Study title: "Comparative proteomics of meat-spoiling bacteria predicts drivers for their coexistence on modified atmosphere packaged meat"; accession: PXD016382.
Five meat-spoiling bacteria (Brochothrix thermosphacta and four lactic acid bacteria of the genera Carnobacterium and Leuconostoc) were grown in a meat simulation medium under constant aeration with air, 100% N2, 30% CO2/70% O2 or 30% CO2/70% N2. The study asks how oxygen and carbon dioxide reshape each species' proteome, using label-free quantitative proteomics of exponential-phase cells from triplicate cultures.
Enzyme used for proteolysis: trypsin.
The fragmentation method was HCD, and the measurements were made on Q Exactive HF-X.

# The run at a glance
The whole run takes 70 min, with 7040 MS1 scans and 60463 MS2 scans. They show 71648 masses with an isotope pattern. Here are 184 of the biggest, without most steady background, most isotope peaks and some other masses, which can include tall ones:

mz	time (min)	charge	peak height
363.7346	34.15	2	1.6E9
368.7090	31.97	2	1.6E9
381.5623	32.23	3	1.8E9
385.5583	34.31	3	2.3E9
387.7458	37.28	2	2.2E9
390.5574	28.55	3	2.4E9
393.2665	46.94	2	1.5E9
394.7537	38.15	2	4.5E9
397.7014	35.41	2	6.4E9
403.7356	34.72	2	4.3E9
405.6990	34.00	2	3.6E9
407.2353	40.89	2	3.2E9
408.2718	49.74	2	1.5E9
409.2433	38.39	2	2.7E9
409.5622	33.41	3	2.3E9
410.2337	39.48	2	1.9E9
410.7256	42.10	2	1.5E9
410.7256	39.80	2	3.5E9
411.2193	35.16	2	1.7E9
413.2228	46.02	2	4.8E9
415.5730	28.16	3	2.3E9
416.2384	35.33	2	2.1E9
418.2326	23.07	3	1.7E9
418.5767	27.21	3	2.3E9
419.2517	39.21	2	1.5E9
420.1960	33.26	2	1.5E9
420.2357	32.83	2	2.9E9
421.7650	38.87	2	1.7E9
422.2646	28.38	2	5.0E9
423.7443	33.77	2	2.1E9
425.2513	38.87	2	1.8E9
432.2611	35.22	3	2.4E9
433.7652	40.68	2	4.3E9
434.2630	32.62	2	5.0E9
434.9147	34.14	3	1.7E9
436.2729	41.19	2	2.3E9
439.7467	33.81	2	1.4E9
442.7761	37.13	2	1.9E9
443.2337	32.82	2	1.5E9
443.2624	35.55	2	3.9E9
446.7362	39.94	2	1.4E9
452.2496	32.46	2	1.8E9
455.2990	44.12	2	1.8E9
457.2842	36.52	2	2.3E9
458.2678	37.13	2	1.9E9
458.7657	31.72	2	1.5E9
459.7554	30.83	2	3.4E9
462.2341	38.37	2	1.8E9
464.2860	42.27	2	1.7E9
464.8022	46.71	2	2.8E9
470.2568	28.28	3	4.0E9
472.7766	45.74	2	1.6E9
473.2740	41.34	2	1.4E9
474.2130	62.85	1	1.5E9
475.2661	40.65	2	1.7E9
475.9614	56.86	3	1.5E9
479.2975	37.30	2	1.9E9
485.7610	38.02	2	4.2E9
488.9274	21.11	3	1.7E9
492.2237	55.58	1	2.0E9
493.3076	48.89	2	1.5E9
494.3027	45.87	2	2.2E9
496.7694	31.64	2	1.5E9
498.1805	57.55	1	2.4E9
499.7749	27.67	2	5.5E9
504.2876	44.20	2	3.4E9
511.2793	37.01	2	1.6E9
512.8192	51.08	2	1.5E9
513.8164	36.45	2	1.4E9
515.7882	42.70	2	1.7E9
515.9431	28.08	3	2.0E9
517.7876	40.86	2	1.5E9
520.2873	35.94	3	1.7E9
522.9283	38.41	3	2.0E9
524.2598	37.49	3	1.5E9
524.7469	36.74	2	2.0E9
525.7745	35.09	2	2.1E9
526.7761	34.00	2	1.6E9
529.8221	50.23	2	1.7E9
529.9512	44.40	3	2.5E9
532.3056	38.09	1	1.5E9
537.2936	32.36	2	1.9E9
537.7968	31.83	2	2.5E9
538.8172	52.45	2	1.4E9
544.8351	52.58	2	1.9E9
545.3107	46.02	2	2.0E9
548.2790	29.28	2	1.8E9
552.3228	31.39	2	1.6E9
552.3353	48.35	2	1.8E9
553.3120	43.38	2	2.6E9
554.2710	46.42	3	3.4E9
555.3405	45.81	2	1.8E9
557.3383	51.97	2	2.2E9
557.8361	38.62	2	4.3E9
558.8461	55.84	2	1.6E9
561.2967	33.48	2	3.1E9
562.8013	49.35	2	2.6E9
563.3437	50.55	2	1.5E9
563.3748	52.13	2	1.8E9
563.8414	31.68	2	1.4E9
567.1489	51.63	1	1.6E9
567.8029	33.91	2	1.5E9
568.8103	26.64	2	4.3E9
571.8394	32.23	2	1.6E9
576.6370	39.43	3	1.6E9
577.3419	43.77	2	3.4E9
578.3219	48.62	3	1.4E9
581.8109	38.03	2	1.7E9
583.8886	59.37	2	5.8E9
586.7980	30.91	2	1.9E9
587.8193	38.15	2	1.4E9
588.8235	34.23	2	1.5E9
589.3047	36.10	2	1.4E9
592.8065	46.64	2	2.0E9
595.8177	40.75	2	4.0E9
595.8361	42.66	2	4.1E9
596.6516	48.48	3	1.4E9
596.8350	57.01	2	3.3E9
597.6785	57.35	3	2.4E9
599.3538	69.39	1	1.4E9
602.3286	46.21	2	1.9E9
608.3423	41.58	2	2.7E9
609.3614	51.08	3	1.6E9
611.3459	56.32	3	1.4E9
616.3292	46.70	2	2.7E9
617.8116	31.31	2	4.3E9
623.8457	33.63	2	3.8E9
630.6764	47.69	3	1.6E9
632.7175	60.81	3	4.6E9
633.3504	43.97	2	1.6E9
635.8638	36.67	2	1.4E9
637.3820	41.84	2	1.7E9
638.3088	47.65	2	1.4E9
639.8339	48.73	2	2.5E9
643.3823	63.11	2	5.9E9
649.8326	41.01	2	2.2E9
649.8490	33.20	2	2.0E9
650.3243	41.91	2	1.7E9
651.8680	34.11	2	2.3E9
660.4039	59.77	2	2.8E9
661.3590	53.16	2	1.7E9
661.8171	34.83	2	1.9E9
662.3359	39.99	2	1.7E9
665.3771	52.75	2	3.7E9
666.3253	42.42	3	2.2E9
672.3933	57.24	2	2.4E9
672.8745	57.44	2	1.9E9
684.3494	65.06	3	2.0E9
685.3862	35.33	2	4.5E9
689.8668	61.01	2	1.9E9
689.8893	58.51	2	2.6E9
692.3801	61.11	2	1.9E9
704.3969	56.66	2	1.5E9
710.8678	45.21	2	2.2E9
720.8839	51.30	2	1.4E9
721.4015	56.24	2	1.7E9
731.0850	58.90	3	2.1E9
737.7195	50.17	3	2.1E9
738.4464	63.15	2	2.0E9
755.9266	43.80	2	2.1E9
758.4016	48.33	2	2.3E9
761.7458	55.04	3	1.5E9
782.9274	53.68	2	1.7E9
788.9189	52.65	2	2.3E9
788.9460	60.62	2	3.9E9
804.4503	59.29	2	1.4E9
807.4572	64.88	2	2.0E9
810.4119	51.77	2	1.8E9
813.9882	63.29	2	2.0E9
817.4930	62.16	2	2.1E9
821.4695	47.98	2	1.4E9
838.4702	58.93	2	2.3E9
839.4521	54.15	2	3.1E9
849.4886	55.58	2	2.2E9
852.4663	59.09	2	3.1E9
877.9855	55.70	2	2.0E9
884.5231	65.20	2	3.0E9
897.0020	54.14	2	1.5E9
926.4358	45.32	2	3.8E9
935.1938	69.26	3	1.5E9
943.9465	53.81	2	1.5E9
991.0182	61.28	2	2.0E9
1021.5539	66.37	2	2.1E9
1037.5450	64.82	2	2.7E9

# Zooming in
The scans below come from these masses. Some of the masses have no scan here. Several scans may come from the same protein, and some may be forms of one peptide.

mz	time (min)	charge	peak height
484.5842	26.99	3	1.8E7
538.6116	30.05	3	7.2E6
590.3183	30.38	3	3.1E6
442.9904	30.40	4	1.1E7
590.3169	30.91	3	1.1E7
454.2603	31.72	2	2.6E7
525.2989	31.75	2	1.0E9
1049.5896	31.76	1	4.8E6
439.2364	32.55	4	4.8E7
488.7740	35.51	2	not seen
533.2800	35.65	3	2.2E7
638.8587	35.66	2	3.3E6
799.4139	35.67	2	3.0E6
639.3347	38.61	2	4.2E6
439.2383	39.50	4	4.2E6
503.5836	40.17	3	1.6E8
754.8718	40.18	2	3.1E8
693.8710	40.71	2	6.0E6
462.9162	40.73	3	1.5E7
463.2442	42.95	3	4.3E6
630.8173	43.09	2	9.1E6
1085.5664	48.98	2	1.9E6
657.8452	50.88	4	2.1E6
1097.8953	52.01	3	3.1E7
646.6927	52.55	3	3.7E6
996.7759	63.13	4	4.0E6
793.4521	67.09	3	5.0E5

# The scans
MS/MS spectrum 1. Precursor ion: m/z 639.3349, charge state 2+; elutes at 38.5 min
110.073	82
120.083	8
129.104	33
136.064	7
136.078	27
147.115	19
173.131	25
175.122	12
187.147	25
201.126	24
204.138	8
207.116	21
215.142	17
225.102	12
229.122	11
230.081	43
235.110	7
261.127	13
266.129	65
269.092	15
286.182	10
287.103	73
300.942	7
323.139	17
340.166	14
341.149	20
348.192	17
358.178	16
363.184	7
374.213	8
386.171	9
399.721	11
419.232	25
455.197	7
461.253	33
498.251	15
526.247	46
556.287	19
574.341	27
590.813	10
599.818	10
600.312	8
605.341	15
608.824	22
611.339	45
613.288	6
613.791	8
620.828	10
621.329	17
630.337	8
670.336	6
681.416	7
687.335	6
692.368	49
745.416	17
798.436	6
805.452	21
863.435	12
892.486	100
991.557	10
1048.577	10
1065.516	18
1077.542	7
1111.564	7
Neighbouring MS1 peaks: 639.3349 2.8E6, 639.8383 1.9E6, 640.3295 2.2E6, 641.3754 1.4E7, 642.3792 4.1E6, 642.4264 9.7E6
Candidate sequences: {"DNGVSISSVAGSGK": "90%"}
From: Dihydrolipoamide acetyltransferase component of pyruvate dehydrogenase complex (pdhC, A0A2X0S2Z0)
Annotated peaks: y1 +K = 147.115; y2 +G = 204.138; y4 +GS = 348.192; y5 +A = 419.232; y8 +SSV = 692.368; y9 +I = 805.452; y10 +S = 892.486; y11 +V = 991.557; y12 +G = 1048.577; b2 +DN = 230.081; b3 +G = 287.103; b4 +V = 386.171; y1-H2O = 129.104; b3-H2O = 269.092; b5-H2O = 455.197; a4 = 358.178

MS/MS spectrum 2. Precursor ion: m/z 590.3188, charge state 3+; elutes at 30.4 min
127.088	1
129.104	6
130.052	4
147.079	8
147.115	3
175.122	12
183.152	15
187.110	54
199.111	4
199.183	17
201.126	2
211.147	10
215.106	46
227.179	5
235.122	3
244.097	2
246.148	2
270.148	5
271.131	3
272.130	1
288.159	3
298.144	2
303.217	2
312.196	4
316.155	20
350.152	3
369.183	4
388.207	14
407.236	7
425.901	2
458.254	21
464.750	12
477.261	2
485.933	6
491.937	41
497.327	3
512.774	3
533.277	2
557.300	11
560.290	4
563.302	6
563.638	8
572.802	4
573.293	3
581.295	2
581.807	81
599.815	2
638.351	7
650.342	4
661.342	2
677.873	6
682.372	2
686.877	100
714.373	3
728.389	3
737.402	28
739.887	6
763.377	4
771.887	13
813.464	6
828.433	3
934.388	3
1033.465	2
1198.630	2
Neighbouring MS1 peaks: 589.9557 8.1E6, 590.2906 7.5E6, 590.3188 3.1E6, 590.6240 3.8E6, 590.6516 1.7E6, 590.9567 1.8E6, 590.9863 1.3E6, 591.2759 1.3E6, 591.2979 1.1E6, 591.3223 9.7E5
Candidate sequences: {"IIDGATAQNAM[Oxidation]NHIKR": "90%"}
From: Dihydrolipoamide acetyltransferase component of pyruvate dehydrogenase complex (pdhC, A0A2X0S2Z0)
Annotated peaks: y1 +R = 175.122; y2 +K = 303.217; y10 = 1198.630; y10²⁺ = 599.815; y11²⁺ +T = 650.342; y13²⁺ +GA = 714.373; y14²⁺ +D = 771.887; y15²⁺ +I = 828.433; b2 +II = 227.179; y13-CH4SO²⁺ = 682.372; y14-CH4SO²⁺ = 739.887; y14-NH3²⁺ = 763.377; a2 = 199.183

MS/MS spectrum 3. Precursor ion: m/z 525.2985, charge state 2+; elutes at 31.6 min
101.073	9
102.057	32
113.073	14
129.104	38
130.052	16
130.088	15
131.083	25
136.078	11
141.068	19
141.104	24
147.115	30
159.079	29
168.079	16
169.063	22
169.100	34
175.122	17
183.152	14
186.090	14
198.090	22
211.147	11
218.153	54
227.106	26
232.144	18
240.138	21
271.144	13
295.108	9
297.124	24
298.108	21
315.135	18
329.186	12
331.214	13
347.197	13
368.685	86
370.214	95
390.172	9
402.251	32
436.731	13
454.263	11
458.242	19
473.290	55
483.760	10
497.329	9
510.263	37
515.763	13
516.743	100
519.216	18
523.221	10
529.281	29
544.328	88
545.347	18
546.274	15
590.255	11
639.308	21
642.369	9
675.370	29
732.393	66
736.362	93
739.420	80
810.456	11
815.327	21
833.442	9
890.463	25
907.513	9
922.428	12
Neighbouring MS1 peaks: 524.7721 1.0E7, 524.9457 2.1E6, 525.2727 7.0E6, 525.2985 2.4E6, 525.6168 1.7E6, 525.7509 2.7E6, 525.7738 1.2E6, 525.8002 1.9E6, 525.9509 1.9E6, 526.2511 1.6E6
Candidate sequences: {"AAPAPIAPGER": "99%"}
From: Dihydrolipoamide acetyltransferase component of pyruvate dehydrogenase complex (pdhC, A0A2X0S2Z0)
Annotated peaks: y1 +R = 175.122; y4 +PGE = 458.242; y5 +A = 529.281; y6 +I = 642.369; y7 +P = 739.420; y7²⁺ = 370.214; y8 +A = 810.456; y9 +P = 907.513; y9²⁺ = 454.263; b3 +AAP = 240.138; E immonium = 102.057
Probable second peptide in the scan: GTGTGMAAAVGR [z=2] - b2 = 159.079; y2 = 232.144; y3 = 331.214; y4 = 402.251; y5 = 473.290; y6 = 544.328; y7 = 675.370; y8 = 732.393; y9 = 833.442; y10 = 890.463

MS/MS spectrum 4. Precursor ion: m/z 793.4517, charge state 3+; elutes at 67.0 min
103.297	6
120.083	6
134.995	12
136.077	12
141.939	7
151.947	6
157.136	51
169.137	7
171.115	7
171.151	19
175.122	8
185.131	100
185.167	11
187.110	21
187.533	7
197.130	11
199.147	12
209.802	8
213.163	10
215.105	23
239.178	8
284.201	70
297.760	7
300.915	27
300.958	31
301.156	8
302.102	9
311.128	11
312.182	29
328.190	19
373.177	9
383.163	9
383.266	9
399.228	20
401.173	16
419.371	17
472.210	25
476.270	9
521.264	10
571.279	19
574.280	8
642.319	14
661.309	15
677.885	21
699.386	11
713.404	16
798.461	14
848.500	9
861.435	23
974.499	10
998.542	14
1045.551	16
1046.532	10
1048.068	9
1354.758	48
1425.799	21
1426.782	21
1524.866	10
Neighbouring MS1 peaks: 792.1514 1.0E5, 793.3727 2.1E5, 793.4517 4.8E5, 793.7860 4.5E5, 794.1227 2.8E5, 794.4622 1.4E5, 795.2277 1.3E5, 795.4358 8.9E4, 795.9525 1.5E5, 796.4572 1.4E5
Candidate sequences: {"AIVVN[Deamidated]GEVAVAPVIALSLSFDHR": "90%"}
From: Dihydrolipoamide acetyltransferase component of pyruvate dehydrogenase complex (pdhC, A0A2X0S2Z0)
Annotated peaks: y1 +R = 175.122; y2 +H = 312.182; y4 +FD = 574.280; y5 +S = 661.309; y7 +SL = 861.435; y8 +L = 974.499; y9 +A = 1045.551; y12 +PVI = 1354.758; y12²⁺ = 677.885; y13 +A = 1425.799; y13²⁺ = 713.404; y14 +V = 1524.866; y15²⁺ +A = 798.461; y19²⁺ = 998.542; y20²⁺ +V = 1048.068; b2 +AI = 185.131; b3 +V = 284.201; b4 +V = 383.266; a2 = 157.136; PV-CO internal = 169.137; VA internal = 171.115; VV-CO internal = 171.151; IV-CO internal = 185.167; VN[Deamidated]-CO internal = 187.110; PV internal = 197.130; VV internal = 199.147; IV internal = 213.163; VN[Deamidated] internal = 215.105; N[Deamidated]GE internal = 302.102; EVAV internal = 399.228; VN[Deamidated]GE internal = 401.173; F immonium = 120.083

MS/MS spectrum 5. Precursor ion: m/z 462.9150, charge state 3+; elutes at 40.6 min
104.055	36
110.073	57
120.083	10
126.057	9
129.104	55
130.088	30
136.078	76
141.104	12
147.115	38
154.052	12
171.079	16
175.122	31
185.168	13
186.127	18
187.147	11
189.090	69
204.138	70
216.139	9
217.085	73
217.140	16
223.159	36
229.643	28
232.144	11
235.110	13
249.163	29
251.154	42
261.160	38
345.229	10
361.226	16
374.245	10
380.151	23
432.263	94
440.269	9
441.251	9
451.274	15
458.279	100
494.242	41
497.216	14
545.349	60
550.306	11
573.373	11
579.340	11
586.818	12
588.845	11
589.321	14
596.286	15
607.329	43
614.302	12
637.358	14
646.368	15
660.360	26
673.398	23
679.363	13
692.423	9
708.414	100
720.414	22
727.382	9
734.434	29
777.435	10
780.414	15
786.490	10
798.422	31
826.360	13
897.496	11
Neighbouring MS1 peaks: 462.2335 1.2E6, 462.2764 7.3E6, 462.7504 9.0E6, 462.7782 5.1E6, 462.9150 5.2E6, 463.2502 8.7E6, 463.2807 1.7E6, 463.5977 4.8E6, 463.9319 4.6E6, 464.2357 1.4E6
Candidate sequences: {"ENDRVIAMPSVR": "99%"}
From: Dihydrolipoamide acetyltransferase component of pyruvate dehydrogenase complex (pdhC, A0A2X0S2Z0)
Annotated peaks: y1 +R = 175.122; y3 +SV = 361.226; y4 +P = 458.279; y4²⁺ = 229.643; y5 +M = 589.321; y6 +A = 660.360; b5 = 614.302; b6 +I = 727.382; b7 +A = 798.422; y4-H2O = 440.269; y4-NH3 = 441.251; b4-H2O = 497.216; b5-H2O = 596.286; b7-H2O = 780.414; M immonium = 104.055
Probable second peptide in the scan: SEYISLGR [z=2] - b2 = 217.085; y2 = 232.144; y3 = 345.229; b3 = 380.151; y4 = 432.263; y5 = 545.349; y6 = 708.414

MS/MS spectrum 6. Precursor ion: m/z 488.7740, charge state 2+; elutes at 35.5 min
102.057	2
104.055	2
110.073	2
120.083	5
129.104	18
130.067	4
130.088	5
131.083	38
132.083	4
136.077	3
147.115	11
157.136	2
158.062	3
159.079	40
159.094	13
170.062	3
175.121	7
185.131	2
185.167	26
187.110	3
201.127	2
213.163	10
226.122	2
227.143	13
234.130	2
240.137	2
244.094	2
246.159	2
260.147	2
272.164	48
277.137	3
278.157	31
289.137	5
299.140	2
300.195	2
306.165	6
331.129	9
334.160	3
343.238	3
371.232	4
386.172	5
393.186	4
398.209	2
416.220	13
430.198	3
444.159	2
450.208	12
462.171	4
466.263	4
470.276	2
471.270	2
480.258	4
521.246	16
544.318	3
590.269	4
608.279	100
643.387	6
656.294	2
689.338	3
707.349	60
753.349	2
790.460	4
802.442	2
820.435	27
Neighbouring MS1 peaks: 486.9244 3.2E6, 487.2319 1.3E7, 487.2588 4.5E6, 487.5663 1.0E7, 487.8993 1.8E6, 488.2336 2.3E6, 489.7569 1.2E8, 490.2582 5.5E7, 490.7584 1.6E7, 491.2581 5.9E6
Candidate sequences: {"WFVKPGDK": "90%"}
From: Dihydrolipoamide acetyltransferase component of pyruvate dehydrogenase complex (pdhC, A0A2X0S2Z0)
Annotated peaks: y1 +K = 147.115; y4 +PGD = 416.220; y5 +K = 544.318; y6 +V = 643.387; y7 +F = 790.460; b2 +WF = 334.160; y1-H2O = 129.104; y1-NH3 = 130.088; y4-H2O = 398.209; b4-H2O²⁺ = 272.164; a2 = 306.165; prec-NH3²⁺ = 480.258; F immonium = 120.083; W immonium = 159.094

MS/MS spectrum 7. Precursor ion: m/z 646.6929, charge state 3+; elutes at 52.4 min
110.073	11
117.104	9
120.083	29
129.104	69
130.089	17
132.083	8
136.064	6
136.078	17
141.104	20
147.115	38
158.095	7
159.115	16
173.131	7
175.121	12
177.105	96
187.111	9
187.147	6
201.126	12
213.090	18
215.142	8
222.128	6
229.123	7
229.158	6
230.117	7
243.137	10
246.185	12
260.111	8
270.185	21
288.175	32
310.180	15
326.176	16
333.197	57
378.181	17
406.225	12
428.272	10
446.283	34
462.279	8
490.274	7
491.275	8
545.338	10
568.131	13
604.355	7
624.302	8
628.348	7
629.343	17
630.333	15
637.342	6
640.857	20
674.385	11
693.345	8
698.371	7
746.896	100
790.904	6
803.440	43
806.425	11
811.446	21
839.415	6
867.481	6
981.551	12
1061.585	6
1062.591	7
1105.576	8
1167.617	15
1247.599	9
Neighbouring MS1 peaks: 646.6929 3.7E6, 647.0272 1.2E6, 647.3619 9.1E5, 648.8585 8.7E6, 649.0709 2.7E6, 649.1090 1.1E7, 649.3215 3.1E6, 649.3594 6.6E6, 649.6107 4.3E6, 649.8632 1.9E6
Candidate sequences: {"[Carbamidomethyl]-FKLPDIGEGIHEGEIVK": "75%", "FK[Carbamidomethyl]LPDIGEGIHEGEIVK": "10%", "something unlisted": "15%"}
The doubt is over which residue is modified.
From: Dihydrolipoamide acetyltransferase component of pyruvate dehydrogenase complex (pdhC, A0A2X0S2Z0)
Annotated peaks for the leading candidate: y1 +K = 147.115; y2 +V = 246.185; y5 +GEI = 545.338; y6 +E = 674.385; y7 +H = 811.446; y7²⁺ = 406.225; y9 +GI = 981.551; y9²⁺ = 491.275; y11 +GE = 1167.617; y12²⁺ +I = 640.857; y13²⁺ +D = 698.371; y14²⁺ +P = 746.896; y15²⁺ +L = 803.440; y16²⁺ +K = 867.481; b2 +[Carbamidomethyl]-FK = 333.197; b3 +L = 446.283; y1-H2O = 129.104; y1-NH3 = 130.089; y2-NH3 = 229.158; b2-H2O²⁺ = 158.095; b3-H2O = 428.272; a1 = 177.105; DI-CO internal = 201.126; PD internal = 213.090; EI-CO internal = 215.142; DI internal = 229.123; EI internal = 243.137; LPD internal = 326.176; H immonium = 110.073; F immonium = 120.083

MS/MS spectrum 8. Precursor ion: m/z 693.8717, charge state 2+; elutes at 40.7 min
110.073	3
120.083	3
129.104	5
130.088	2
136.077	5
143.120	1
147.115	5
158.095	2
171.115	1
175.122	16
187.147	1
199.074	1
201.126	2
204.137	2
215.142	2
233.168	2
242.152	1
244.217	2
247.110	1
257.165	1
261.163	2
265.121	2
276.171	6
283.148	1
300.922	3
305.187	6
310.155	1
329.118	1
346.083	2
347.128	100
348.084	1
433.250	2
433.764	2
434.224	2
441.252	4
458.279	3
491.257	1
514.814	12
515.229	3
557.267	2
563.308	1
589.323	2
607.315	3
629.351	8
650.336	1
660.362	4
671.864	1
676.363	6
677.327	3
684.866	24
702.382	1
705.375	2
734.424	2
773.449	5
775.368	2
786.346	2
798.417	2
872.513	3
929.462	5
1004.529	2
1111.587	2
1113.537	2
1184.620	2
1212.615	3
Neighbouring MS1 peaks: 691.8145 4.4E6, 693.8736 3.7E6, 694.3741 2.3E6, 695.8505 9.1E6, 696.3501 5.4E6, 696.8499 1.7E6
The same neutral mass as scan 5, at another charge and at about the same time. Shared peaks include that scan's b7, y1, y4, y5 and y6.
Candidate sequences: {"ENDRVIAMPSVR": "99%"}
From: Dihydrolipoamide acetyltransferase component of pyruvate dehydrogenase complex (pdhC, A0A2X0S2Z0)
Annotated peaks: y1 +R = 175.122; y4 +PSV = 458.279; y5 +M = 589.323; y6 +A = 660.362; y7 +I = 773.449; y8 +V = 872.513; y9²⁺ +R = 514.814; y11²⁺ +ND = 629.351; b4 = 515.229; b7 +VIA = 798.417; b8 +M = 929.462; b10 +PS = 1113.537; b11 +V = 1212.615; y1-NH3 = 158.095; y2-NH3 = 257.165; y4-NH3 = 441.252; a11 = 1184.620; prec-H2O²⁺ = 684.866

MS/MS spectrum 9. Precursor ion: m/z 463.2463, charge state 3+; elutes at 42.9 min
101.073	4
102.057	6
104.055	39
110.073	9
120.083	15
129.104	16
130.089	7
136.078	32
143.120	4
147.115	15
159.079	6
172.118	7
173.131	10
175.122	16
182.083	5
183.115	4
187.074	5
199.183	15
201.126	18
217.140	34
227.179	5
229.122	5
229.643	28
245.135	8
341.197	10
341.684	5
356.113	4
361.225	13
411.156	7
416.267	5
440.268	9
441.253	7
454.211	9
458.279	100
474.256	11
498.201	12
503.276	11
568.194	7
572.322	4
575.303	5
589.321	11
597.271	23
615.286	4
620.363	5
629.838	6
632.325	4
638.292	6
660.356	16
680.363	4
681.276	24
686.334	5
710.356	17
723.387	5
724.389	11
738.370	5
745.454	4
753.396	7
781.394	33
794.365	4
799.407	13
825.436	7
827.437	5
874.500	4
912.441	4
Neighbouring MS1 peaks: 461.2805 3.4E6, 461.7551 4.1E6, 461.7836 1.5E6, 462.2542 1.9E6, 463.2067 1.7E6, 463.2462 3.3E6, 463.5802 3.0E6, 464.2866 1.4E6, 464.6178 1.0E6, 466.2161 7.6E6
Against scan 8, the neutral mass is about 0.99 Da heavier. Recurring here: that scan's y1, y4, y5 and y6. Shifted by that mass, divided by the ion's charge: scan 8's b7 to 799.407, y11²⁺ to 629.838.
Candidate sequences: {"EN[Deamidated]DRVIAMPSVR": "98%"}
From: Dihydrolipoamide acetyltransferase component of pyruvate dehydrogenase complex (pdhC, A0A2X0S2Z0)
Annotated peaks: y1 +R = 175.122; y3 +SV = 361.225; y4 +P = 458.279; y4²⁺ = 229.643; y5 +M = 589.321; y6 +A = 660.356; y10²⁺ = 572.322; y11²⁺ +N[Deamidated] = 629.838; b5 = 615.286; b7 +IA = 799.407; y4-H2O = 440.268; y4-NH3 = 441.253; b4-H2O = 498.201; b5-H2O = 597.271; b6-H2O = 710.356; b7-H2O = 781.394; b8-H2O = 912.441; a1 = 102.057; M immonium = 104.055

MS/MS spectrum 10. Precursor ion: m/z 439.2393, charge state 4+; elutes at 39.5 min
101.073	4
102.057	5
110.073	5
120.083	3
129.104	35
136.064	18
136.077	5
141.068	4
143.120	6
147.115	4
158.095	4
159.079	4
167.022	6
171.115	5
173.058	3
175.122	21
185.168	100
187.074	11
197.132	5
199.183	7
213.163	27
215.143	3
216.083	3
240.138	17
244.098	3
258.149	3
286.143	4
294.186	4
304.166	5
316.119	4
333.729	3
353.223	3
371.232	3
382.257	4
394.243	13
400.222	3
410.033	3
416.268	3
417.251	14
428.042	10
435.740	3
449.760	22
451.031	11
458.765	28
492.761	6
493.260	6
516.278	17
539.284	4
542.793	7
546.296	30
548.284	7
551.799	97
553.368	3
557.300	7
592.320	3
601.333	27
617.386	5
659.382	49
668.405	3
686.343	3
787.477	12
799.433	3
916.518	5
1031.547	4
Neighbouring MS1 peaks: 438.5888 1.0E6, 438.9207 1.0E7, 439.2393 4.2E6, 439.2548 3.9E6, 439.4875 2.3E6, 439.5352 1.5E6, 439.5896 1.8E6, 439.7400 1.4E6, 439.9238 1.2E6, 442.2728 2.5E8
Candidate sequences: {"IIDGATAQNAMN[Deamidated]HIKR": "75%", "something unlisted": "25%"}
From: Dihydrolipoamide acetyltransferase component of pyruvate dehydrogenase complex (pdhC, A0A2X0S2Z0), if the peptide is right
Annotated peaks: y1 +R = 175.122; y4 +HIK = 553.368; y5 +N[Deamidated] = 668.405; y6 +M = 799.433; y6²⁺ = 400.222; y7²⁺ +A = 435.740; y8²⁺ +N = 492.761; y10²⁺ +AQ = 592.320; y1-NH3 = 158.095; y9-NH3²⁺ = 548.284; a2 = 199.183; Q immonium = 101.073; H immonium = 110.073; y8²⁺ M+1 = 493.260

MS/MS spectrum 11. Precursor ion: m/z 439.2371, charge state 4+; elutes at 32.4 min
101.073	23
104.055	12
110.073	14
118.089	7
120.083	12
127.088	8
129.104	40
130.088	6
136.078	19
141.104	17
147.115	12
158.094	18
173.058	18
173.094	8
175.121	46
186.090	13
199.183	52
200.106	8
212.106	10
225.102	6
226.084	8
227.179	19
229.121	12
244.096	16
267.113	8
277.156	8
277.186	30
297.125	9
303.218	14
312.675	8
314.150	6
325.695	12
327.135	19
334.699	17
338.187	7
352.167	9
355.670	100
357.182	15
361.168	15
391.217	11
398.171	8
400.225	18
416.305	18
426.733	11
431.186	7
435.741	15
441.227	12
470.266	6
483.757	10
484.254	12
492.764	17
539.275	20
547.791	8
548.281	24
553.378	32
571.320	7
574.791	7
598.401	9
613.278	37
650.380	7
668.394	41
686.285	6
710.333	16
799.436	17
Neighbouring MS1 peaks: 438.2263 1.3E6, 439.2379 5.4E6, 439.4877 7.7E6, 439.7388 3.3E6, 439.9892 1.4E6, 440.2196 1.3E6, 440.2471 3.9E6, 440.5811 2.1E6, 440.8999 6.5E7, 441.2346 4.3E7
Compared with scan 2, this peptide measures about 15.02 Da lighter. Shared peaks include that scan's b2, y1 and y2.
Candidate sequences: {"IIDGATAQNAMN[Deamidated]HIKR": "99%"}
From: Dihydrolipoamide acetyltransferase component of pyruvate dehydrogenase complex (pdhC, A0A2X0S2Z0)
Annotated peaks: y1 +R = 175.121; y2 +K = 303.218; y3 +I = 416.305; y4²⁺ +H = 277.186; y5 +N[Deamidated] = 668.394; y5²⁺ = 334.699; y6 +M = 799.436; y6²⁺ = 400.225; y7²⁺ +A = 435.741; y8²⁺ +N = 492.764; b2 +II = 227.179; b5 +DGA = 470.266; b6 +T = 571.320; y1-NH3 = 158.094; y8-NH3²⁺ = 484.254; y9-NH3²⁺ = 548.281; a2 = 199.183; DGA internal = 244.096; AQN internal = 314.150; IDGA internal = 357.182; Q immonium = 101.073; M immonium = 104.055; H immonium = 110.073

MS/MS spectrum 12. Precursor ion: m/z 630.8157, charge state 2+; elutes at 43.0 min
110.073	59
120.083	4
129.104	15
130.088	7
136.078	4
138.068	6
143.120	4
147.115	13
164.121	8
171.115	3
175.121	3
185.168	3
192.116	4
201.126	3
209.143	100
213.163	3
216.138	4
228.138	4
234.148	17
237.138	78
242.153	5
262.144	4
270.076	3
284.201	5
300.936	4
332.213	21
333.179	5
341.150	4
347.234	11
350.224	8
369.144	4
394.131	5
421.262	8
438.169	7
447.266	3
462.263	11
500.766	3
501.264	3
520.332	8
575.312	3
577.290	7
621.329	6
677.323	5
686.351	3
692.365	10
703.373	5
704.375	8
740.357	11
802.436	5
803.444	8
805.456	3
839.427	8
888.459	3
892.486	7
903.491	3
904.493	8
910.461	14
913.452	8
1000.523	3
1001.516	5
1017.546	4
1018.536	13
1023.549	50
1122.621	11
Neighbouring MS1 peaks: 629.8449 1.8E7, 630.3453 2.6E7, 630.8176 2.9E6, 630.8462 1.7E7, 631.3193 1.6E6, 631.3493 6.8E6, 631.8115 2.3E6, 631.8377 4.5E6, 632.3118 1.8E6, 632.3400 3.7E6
Candidate sequences: {"DN[Ammonia-loss]GVSISSVAGSGK": "35%", "something unlisted": "65%"}
From: Dihydrolipoamide acetyltransferase component of pyruvate dehydrogenase complex (pdhC, A0A2X0S2Z0), if the peptide is right
Annotated peaks: y1 +K = 147.115; y8 = 692.365; y9 +I = 805.456; y10 +S = 892.486; b3 +DN[Ammonia-loss]G = 270.076; b4 +V = 369.144; y1-H2O = 129.104; y1-NH3 = 130.088; b5-H2O = 438.169; a4 = 341.150

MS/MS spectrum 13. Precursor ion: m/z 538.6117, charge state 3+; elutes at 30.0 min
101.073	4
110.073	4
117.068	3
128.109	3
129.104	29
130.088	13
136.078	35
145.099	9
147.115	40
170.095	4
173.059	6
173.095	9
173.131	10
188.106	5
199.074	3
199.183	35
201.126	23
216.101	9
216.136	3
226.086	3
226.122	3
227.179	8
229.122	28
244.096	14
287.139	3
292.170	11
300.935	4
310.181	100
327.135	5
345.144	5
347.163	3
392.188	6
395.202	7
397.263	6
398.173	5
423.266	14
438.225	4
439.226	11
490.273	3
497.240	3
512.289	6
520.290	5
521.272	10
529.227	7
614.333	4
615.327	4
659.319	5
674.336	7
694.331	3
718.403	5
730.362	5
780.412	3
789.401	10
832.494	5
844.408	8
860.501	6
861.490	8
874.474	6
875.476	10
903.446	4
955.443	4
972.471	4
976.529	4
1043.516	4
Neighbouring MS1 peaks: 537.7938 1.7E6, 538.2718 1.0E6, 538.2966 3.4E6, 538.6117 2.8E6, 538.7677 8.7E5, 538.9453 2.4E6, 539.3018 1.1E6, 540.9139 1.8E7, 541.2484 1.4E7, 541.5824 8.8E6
Relative to scan 2, the neutral mass is about 155.12 Da lighter. Shared peaks include that scan's b2. Shifted by that mass, divided by the ion's charge: that scan's y10 to 1043.516 (y9 here), y14²⁺ to 694.331 (y13²⁺ here).
Candidate sequences: {"IIDGATAQNAM[Oxidation]N[Deamidated]HIK": "99%"}
From: Dihydrolipoamide acetyltransferase component of pyruvate dehydrogenase complex (pdhC, A0A2X0S2Z0)
Annotated peaks: y1 +K = 147.115; y3 +HI = 397.263; y4 +N[Deamidated] = 512.289; y5 +M[Oxidation] = 659.319; y6 +A = 730.362; y7 +N = 844.408; y8 +Q = 972.471; y9 +A = 1043.516; y13²⁺ = 694.331; b2 +II = 227.179; y1-H2O = 129.104; y1-NH3 = 130.088; y7-CH4SO = 780.412; y8-NH3 = 955.443; a2 = 199.183; DGA internal = 244.096; DGAT internal = 345.144; Q immonium = 101.073; H immonium = 110.073

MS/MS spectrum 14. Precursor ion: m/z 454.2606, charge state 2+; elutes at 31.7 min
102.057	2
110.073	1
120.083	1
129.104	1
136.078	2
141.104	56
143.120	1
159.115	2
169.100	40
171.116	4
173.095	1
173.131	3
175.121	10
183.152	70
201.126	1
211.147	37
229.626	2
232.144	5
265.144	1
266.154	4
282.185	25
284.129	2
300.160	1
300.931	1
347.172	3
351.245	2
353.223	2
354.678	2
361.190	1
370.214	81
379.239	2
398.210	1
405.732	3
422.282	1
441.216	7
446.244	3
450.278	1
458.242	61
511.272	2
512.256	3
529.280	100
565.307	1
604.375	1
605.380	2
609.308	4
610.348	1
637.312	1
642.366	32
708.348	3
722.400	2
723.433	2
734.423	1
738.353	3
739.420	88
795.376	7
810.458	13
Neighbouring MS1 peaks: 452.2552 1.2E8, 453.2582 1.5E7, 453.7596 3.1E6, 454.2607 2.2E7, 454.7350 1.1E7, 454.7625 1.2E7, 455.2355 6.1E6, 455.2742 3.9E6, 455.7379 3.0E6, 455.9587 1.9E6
Relative to scan 3, the neutral mass is about 142.08 Da lighter. The two peak together, so the shorter may have broken off the longer in the ion source. Recurring here: scan 3's y1, y4, y5, y6, y7, y7²⁺ and y8.
Candidate sequences: {"PAPIAPGER": "98%"}
From: Dihydrolipoamide acetyltransferase component of pyruvate dehydrogenase complex (pdhC, A0A2X0S2Z0)
Annotated peaks: y1 +R = 175.121; y3 +GE = 361.190; y4 +P = 458.242; y4²⁺ = 229.626; y5 +A = 529.280; y5²⁺ = 265.144; y6 +I = 642.366; y7 +P = 739.420; y7²⁺ = 370.214; y8 +A = 810.458; y8²⁺ = 405.732; b2 +PA = 169.100; b3 +P = 266.154; b4 +I = 379.239; b5 +A = 450.278; y4-NH3 = 441.216; y5-H2O = 511.272; y5-NH3 = 512.256; y7-NH3 = 722.400; a2 = 141.104; a4 = 351.245; a5 = 422.282; PI-CO internal = 183.152; PI internal = 211.147; API internal = 282.185; PGE internal = 284.129; APIA internal = 353.223; PIAPGE internal = 565.307; E immonium = 102.057

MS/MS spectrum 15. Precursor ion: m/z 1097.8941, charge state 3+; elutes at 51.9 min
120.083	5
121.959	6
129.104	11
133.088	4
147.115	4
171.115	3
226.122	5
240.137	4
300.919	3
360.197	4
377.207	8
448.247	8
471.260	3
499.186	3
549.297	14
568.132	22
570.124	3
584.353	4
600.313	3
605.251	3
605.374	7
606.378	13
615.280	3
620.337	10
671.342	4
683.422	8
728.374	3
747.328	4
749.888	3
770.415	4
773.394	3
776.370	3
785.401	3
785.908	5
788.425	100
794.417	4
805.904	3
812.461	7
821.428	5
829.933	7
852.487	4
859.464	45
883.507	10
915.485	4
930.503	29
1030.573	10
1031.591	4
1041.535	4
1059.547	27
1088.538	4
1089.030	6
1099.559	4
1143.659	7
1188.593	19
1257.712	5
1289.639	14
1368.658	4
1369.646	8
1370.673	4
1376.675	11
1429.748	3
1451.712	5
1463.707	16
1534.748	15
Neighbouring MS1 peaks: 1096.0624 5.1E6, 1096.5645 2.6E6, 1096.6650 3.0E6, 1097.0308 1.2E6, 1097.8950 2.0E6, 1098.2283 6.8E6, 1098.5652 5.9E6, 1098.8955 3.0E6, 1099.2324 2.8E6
Candidate sequences: {"VLKENVEAFLNGDSAAVASSTEEAAPAATATEK": "99%"}
From: Dihydrolipoamide acetyltransferase component of pyruvate dehydrogenase complex (pdhC, A0A2X0S2Z0)
Annotated peaks: y1 +K = 147.115; y3 +TE = 377.207; y4 +A = 448.247; y5 +T = 549.297; y6 +A = 620.337; y8 +PA = 788.425; y9 +A = 859.464; y10 +A = 930.503; y11 +E = 1059.547; y12 +E = 1188.593; y13 +T = 1289.639; y14 +S = 1376.675; y15 +S = 1463.707; y16 +A = 1534.748; b5 = 584.353; b6 +V = 683.422; b7 +E = 812.461; b8 +A = 883.507; b9 +F = 1030.573; b10 +L = 1143.659; b11 +N = 1257.712; b13 +GD = 1429.748; b15²⁺ +SA = 794.417; b16²⁺ +A = 829.933; y1-H2O = 129.104; y8-H2O = 770.415; y11-H2O = 1041.535; b14-H2O²⁺ = 749.888; b15-NH3²⁺ = 785.908; b16-NH3²⁺ = 821.428; AV internal = 171.115; AAP internal = 240.137; KENV internal = 471.260; F immonium = 120.083

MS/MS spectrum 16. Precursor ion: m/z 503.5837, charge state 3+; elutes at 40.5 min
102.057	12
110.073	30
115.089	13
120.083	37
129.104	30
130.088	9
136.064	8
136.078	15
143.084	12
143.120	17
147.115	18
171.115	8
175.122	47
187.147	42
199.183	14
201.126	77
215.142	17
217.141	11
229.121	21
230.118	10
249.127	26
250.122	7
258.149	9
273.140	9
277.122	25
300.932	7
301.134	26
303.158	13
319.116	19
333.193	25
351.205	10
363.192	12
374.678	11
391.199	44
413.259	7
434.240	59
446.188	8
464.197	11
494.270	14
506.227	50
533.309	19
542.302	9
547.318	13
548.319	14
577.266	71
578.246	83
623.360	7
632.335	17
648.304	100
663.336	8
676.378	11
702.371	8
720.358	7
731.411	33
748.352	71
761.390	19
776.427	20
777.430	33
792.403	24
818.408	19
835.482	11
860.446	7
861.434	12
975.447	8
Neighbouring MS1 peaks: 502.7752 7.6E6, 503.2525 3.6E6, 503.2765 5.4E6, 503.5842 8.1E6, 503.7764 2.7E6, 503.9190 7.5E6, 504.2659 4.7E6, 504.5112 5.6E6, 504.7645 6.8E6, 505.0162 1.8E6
Candidate sequences: {"HYYNIGIAADTDR": "99%"}
From: Dihydrolipoamide acetyltransferase component of pyruvate dehydrogenase complex (pdhC, A0A2X0S2Z0)
Annotated peaks: y1 +R = 175.122; y3 +TD = 391.199; y4 +D = 506.227; y5 +A = 577.266; y6 +A = 648.304; y7 +I = 761.390; y8 +G = 818.408; b2 +HY = 301.134; b3 +Y = 464.197; b4 +N = 578.246; b6 +IG = 748.352; b6²⁺ = 374.678; b7 +I = 861.434; b3-H2O = 446.188; a2 = 273.140; a6 = 720.358; AA-CO internal = 115.089; AA internal = 143.084; IG-CO internal = 143.120; IG internal = 171.115; H immonium = 110.073; Y immonium = 136.078

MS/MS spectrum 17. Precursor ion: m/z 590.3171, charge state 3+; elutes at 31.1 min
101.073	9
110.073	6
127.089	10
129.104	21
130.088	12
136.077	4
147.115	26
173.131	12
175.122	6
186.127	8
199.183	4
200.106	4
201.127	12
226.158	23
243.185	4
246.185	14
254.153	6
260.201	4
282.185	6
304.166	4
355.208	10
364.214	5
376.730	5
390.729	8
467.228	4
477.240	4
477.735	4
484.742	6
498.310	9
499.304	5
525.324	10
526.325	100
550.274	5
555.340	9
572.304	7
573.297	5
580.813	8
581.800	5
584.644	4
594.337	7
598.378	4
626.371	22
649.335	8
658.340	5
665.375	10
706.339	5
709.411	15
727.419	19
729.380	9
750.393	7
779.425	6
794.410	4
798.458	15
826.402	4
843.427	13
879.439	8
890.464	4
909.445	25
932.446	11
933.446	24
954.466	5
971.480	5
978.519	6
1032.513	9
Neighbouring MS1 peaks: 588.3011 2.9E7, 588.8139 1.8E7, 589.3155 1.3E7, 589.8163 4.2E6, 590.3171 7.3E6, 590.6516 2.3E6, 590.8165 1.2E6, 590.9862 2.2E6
Candidate sequences: {"RIIDGATAQNAM[Oxidation]NHIK": "90%", "RIIDGATAQNAMNH[Oxidation]IK": "10%"}
The doubt is over which residue is modified.
From: Dihydrolipoamide acetyltransferase component of pyruvate dehydrogenase complex (pdhC, A0A2X0S2Z0)
Annotated peaks for the leading candidate: y1 +K = 147.115; y2 +I = 260.201; y5 +M[Oxidation]NH = 658.340; y6 +A = 729.380; y7 +N = 843.427; y8 +Q = 971.480; b4 = 498.310; b6 +GA = 626.371; b7 +T = 727.419; b7²⁺ = 364.214; b8 +A = 798.458; y1-H2O = 129.104; y1-NH3 = 130.088; y7-CH4SO = 779.425; y7-NH3 = 826.402; y8-NH3 = 954.466; y8-NH3²⁺ = 477.735; y9-CH4SO = 978.519; b2-NH3²⁺ = 127.089; b7-H2O = 709.411; b7-H2O²⁺ = 355.208; b8-H2O²⁺ = 390.729; a6 = 598.378; prec-NH3³⁺ = 584.644; Q immonium = 101.073; H immonium = 110.073

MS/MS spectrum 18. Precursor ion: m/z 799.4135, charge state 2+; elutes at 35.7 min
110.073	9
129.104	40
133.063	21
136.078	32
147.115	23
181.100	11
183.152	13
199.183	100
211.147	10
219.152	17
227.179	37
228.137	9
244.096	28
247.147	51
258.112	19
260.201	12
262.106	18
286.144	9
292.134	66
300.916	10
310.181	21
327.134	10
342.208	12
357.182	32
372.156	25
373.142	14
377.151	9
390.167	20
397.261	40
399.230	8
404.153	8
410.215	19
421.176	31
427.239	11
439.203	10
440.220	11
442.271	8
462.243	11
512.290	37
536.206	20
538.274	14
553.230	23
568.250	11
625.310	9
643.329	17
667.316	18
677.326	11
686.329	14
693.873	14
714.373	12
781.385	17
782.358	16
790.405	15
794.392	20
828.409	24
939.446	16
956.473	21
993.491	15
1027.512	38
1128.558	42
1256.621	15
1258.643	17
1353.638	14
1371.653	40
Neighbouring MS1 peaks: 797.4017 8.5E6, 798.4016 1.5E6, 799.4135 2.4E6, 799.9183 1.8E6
Relative to scan 13, the neutral mass is about 16.00 Da lighter. Recurring here: scan 13's b2, y1, y3 and y4. Moved by the same mass: scan 13's y5 to 643.329, y6 to 714.373, y7 to 828.409, y8 to 956.473, y9 to 1027.512.
Candidate sequences: {"IIDGATAQNAMN[Deamidated]HIK": "99%"}
From: Dihydrolipoamide acetyltransferase component of pyruvate dehydrogenase complex (pdhC, A0A2X0S2Z0)
Annotated peaks: y1 +K = 147.115; y2 +I = 260.201; y3 +H = 397.261; y4 +N[Deamidated] = 512.290; y5 +M = 643.329; y6 +A = 714.373; y7 +N = 828.409; y8 +Q = 956.473; y9 +A = 1027.512; y10 +T = 1128.558; y12 +GA = 1256.621; y13 +D = 1371.653; y13²⁺ = 686.329; b2 +II = 227.179; b3 +D = 342.208; b4 +G = 399.230; y1-H2O = 129.104; y8-NH3 = 939.446; y13-H2O = 1353.638; y13-H2O²⁺ = 677.326; a2 = 199.183; prec-H2O²⁺ = 790.405; DGA internal = 244.096; IDG internal = 286.144; IDGA internal = 357.182; H immonium = 110.073

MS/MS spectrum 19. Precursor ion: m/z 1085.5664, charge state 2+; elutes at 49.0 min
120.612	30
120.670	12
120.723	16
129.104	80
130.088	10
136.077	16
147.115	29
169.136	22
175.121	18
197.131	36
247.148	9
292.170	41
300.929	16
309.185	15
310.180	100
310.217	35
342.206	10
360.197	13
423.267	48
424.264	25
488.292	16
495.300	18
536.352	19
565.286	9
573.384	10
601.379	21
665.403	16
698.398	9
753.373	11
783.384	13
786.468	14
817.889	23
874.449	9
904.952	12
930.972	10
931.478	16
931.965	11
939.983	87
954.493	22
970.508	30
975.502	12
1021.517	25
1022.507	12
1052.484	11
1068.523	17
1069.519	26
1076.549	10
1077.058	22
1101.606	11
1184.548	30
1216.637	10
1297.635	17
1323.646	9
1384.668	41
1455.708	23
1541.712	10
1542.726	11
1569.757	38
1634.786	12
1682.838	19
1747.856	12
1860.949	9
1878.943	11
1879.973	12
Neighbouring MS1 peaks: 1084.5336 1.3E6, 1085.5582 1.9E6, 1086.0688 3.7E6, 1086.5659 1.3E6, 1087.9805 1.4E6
Candidate sequences: {"KYPVLNASIDDSSDEIIYK": "99%"}
From: Dihydrolipoamide acetyltransferase component of pyruvate dehydrogenase complex (pdhC, A0A2X0S2Z0)
Annotated peaks: y1 +K = 147.115; y2 +Y = 310.180; y3 +I = 423.267; y4 +I = 536.352; y5 +E = 665.403; y8 +SSD = 954.493; y9 +D = 1069.519; y10 +D = 1184.548; y11 +I = 1297.635; y12 +S = 1384.668; y13 +A = 1455.708; y14 +N = 1569.757; y15 +L = 1682.838; y17 +PV = 1878.943; y17²⁺ = 939.983; y18²⁺ +Y = 1021.517; b2 +KY = 292.170; b4 +PV = 488.292; b5 +L = 601.379; b7 +NA = 786.468; b10 +SID = 1101.606; b11 +D = 1216.637; b14²⁺ +SSD = 753.373; b15 +E = 1634.786; b15²⁺ = 817.889; b16 +I = 1747.856; b17 +I = 1860.949; b17²⁺ = 930.972; y1-H2O = 129.104; y1-NH3 = 130.088; y9-NH3 = 1052.484; y17-NH3²⁺ = 931.478; b6-NH3 = 698.398; a5 = 573.384; prec-NH3²⁺ = 1077.058; PV-CO internal = 169.136; PV internal = 197.131; PVL internal = 310.217; YPV internal = 360.197; PVLN internal = 424.264; PVLNA internal = 495.300; Y immonium = 136.077

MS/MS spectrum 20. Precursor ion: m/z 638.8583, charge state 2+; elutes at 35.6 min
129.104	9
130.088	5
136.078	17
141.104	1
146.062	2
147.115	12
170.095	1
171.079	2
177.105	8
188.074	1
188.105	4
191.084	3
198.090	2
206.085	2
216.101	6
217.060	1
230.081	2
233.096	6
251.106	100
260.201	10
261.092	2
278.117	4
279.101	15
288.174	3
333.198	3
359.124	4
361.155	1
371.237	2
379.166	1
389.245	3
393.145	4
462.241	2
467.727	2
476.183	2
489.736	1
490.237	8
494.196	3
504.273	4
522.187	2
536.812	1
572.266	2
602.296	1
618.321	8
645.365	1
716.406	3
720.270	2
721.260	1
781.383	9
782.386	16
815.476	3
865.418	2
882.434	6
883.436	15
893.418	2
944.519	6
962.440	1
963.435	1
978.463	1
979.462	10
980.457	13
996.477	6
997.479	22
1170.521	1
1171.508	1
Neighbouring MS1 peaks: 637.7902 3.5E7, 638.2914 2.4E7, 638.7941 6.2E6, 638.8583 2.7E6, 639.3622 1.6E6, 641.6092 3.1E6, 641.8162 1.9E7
Candidate sequences: {"[Carbamidomethyl]-FKEVAAAQDIK": "40%", "something unlisted": "60%"}
From: Dihydrolipoamide acetyltransferase component of pyruvate dehydrogenase complex (pdhC, A0A2X0S2Z0), if the peptide is right
Annotated peaks: y1 +K = 147.115; y2 +I = 260.201; y6 = 645.365; y7 +A = 716.406; y8 +V = 815.476; y9 +E = 944.519; y10²⁺ +K = 536.812; b2 +[Carbamidomethyl]-FK = 333.198; b3 +E = 462.241; y1-H2O = 129.104; y1-NH3 = 130.088; a1 = 177.105

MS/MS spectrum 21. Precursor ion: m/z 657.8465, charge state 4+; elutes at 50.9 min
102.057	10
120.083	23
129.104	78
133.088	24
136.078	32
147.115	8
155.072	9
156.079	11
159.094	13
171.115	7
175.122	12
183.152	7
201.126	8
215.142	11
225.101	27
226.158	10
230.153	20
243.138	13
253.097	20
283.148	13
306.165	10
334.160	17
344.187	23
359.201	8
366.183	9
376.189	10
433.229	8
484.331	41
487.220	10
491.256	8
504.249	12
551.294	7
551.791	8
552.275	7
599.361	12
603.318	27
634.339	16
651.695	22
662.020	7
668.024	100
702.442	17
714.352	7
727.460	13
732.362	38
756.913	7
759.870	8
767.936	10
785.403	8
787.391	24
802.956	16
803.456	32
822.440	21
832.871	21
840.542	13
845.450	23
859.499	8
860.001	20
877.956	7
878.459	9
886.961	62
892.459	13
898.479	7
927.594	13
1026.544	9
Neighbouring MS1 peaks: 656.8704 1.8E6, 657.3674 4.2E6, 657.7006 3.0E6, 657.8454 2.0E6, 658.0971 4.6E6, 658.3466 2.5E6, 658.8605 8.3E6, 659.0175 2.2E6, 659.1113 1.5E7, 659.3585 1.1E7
Candidate sequences: {"WFVKPGDKIEEDEPLLEVQNDK": "90%"}
From: Dihydrolipoamide acetyltransferase component of pyruvate dehydrogenase complex (pdhC, A0A2X0S2Z0)
Annotated peaks: y1 +K = 147.115; y3 +ND = 376.189; y4 +Q = 504.249; y5 +V = 603.318; y6 +E = 732.362; y7 +L = 845.450; b2 +WF = 334.160; b3 +V = 433.229; b13²⁺ = 787.391; b15²⁺ +PL = 892.459; y1-H2O = 129.104; y4-NH3 = 487.220; y6-H2O = 714.352; a2 = 306.165; E immonium = 102.057; F immonium = 120.083; W immonium = 159.094

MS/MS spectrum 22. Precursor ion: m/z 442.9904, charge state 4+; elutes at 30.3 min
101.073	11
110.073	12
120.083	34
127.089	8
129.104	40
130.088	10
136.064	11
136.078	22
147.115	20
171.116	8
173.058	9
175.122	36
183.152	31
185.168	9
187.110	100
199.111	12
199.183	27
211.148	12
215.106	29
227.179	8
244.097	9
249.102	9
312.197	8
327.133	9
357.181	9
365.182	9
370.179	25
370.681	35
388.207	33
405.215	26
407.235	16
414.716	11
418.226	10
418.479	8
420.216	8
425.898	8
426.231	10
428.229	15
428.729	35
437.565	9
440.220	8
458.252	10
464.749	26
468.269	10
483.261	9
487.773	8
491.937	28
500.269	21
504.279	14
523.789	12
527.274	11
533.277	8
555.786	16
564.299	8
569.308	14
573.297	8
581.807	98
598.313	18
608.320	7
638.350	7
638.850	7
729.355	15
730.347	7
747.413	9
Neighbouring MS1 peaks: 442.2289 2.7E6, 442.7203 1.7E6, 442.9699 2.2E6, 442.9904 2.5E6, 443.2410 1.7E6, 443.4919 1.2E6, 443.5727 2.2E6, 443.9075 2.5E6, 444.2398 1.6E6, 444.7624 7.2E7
Against scan 11, the neutral mass is about 15.01 Da heavier. Shared peaks include that scan's b2 and y1. Shifted by that mass, divided by the ion's charge: that scan's y8²⁺ to 500.269.
Candidate sequences: {"IIDGATAQNAM[Oxidation]NHIKR": "90%"}
From: Dihydrolipoamide acetyltransferase component of pyruvate dehydrogenase complex (pdhC, A0A2X0S2Z0)
Annotated peaks: y1 +R = 175.122; y8²⁺ = 500.269; y9²⁺ +Q = 564.299; b2 +II = 227.179; y9-NH3²⁺ = 555.786; a2 = 199.183; H immonium = 110.073

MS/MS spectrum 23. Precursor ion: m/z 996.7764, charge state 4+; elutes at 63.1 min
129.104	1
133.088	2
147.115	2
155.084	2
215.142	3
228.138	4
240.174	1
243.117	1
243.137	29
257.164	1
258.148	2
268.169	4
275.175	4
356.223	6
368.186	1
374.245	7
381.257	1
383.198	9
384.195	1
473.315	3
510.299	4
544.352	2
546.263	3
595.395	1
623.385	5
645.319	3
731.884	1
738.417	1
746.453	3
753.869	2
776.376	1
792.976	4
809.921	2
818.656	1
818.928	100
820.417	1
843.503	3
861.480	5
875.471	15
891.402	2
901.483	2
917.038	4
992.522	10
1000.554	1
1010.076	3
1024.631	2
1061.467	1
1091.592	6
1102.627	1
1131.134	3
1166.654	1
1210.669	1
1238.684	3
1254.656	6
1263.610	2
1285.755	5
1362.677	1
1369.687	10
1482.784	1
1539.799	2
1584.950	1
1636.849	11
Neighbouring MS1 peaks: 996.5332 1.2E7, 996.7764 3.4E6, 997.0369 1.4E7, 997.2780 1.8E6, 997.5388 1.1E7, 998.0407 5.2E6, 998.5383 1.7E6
Candidate sequences: {"LGASEMSGGSTTISNIGSAGGQWFTPVINHPEVAILGIGR as its M+2 isotope": "60%", "something unlisted": "40%"}
From: Dihydrolipoamide acetyltransferase component of pyruvate dehydrogenase complex (pdhC, A0A2X0S2Z0), if the peptide is right
Annotated peaks: y10 = 1024.631; y15 = 1584.950; y15²⁺ = 792.976; y16²⁺ +T = 843.503; y17²⁺ +F = 917.038; y18²⁺ +W = 1010.076; y20²⁺ +GQ = 1102.627; y21²⁺ +G = 1131.134; y22²⁺ +A = 1166.654; y24²⁺ +GS = 1238.684; b12-H2O = 1061.467

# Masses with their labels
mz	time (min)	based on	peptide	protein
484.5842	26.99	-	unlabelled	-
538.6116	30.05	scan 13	IIDGATAQNAM[Oxidation]N[Deamidated]HIK	pdhC
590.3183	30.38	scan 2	IIDGATAQNAM[Oxidation]NHIKR	pdhC
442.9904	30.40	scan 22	IIDGATAQNAM[Oxidation]NHIKR	pdhC
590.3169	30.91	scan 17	RIIDGATAQNAM[Oxidation]NHIK (site uncertain)	pdhC
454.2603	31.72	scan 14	PAPIAPGER	pdhC
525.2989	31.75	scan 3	AAPAPIAPGER	pdhC
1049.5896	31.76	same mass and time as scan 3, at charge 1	AAPAPIAPGER	pdhC
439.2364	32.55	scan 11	IIDGATAQNAMN[Deamidated]HIKR	pdhC
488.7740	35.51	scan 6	WFVKPGDK	pdhC
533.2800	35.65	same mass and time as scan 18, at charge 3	IIDGATAQNAMN[Deamidated]HIK	pdhC
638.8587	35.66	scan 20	[Carbamidomethyl]-FKEVAAAQDIK (only a guess)	pdhC, if the peptide is right
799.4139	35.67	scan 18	IIDGATAQNAMN[Deamidated]HIK	pdhC
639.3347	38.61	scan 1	DNGVSISSVAGSGK	pdhC
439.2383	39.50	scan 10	IIDGATAQNAMN[Deamidated]HIKR (uncertain)	pdhC, if the peptide is right
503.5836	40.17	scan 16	HYYNIGIAADTDR	pdhC
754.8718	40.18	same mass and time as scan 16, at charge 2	HYYNIGIAADTDR	pdhC
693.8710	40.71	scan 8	ENDRVIAMPSVR	pdhC
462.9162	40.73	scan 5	ENDRVIAMPSVR	pdhC
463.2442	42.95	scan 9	EN[Deamidated]DRVIAMPSVR	pdhC
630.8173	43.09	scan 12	DN[Ammonia-loss]GVSISSVAGSGK (only a guess)	pdhC, if the peptide is right
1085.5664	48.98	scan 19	KYPVLNASIDDSSDEIIYK	pdhC
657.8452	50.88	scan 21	WFVKPGDKIEEDEPLLEVQNDK	pdhC
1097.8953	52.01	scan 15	VLKENVEAFLNGDSAAVASSTEEAAPAATATEK	pdhC
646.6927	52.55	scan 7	[Carbamidomethyl]-FKLPDIGEGIHEGEIVK (site uncertain)	pdhC
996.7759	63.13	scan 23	LGASEMSGGSTTISNIGSAGGQWFTPVINHPEVAILGIGR as its M+2 isotope (uncertain)	pdhC, if the peptide is right
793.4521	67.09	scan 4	AIVVN[Deamidated]GEVAVAPVIALSLSFDHR	pdhC

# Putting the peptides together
- Scans 1, 2, 3, 4, 5, 6, 7, 8, 9, 11, 13, 14, 15, 16, 17, 18, 19, 21 and 22: 14 peptides of Dihydrolipoamide acetyltransferase component of pyruvate dehydrogenase complex (pdhC, A0A2X0S2Z0). These scans cover residues 5-43, 132-143, 148-161, 165-208, 280-311 and 389-427 of its 439 residues. Scans 10, 12, 20 and 23 may belong here too.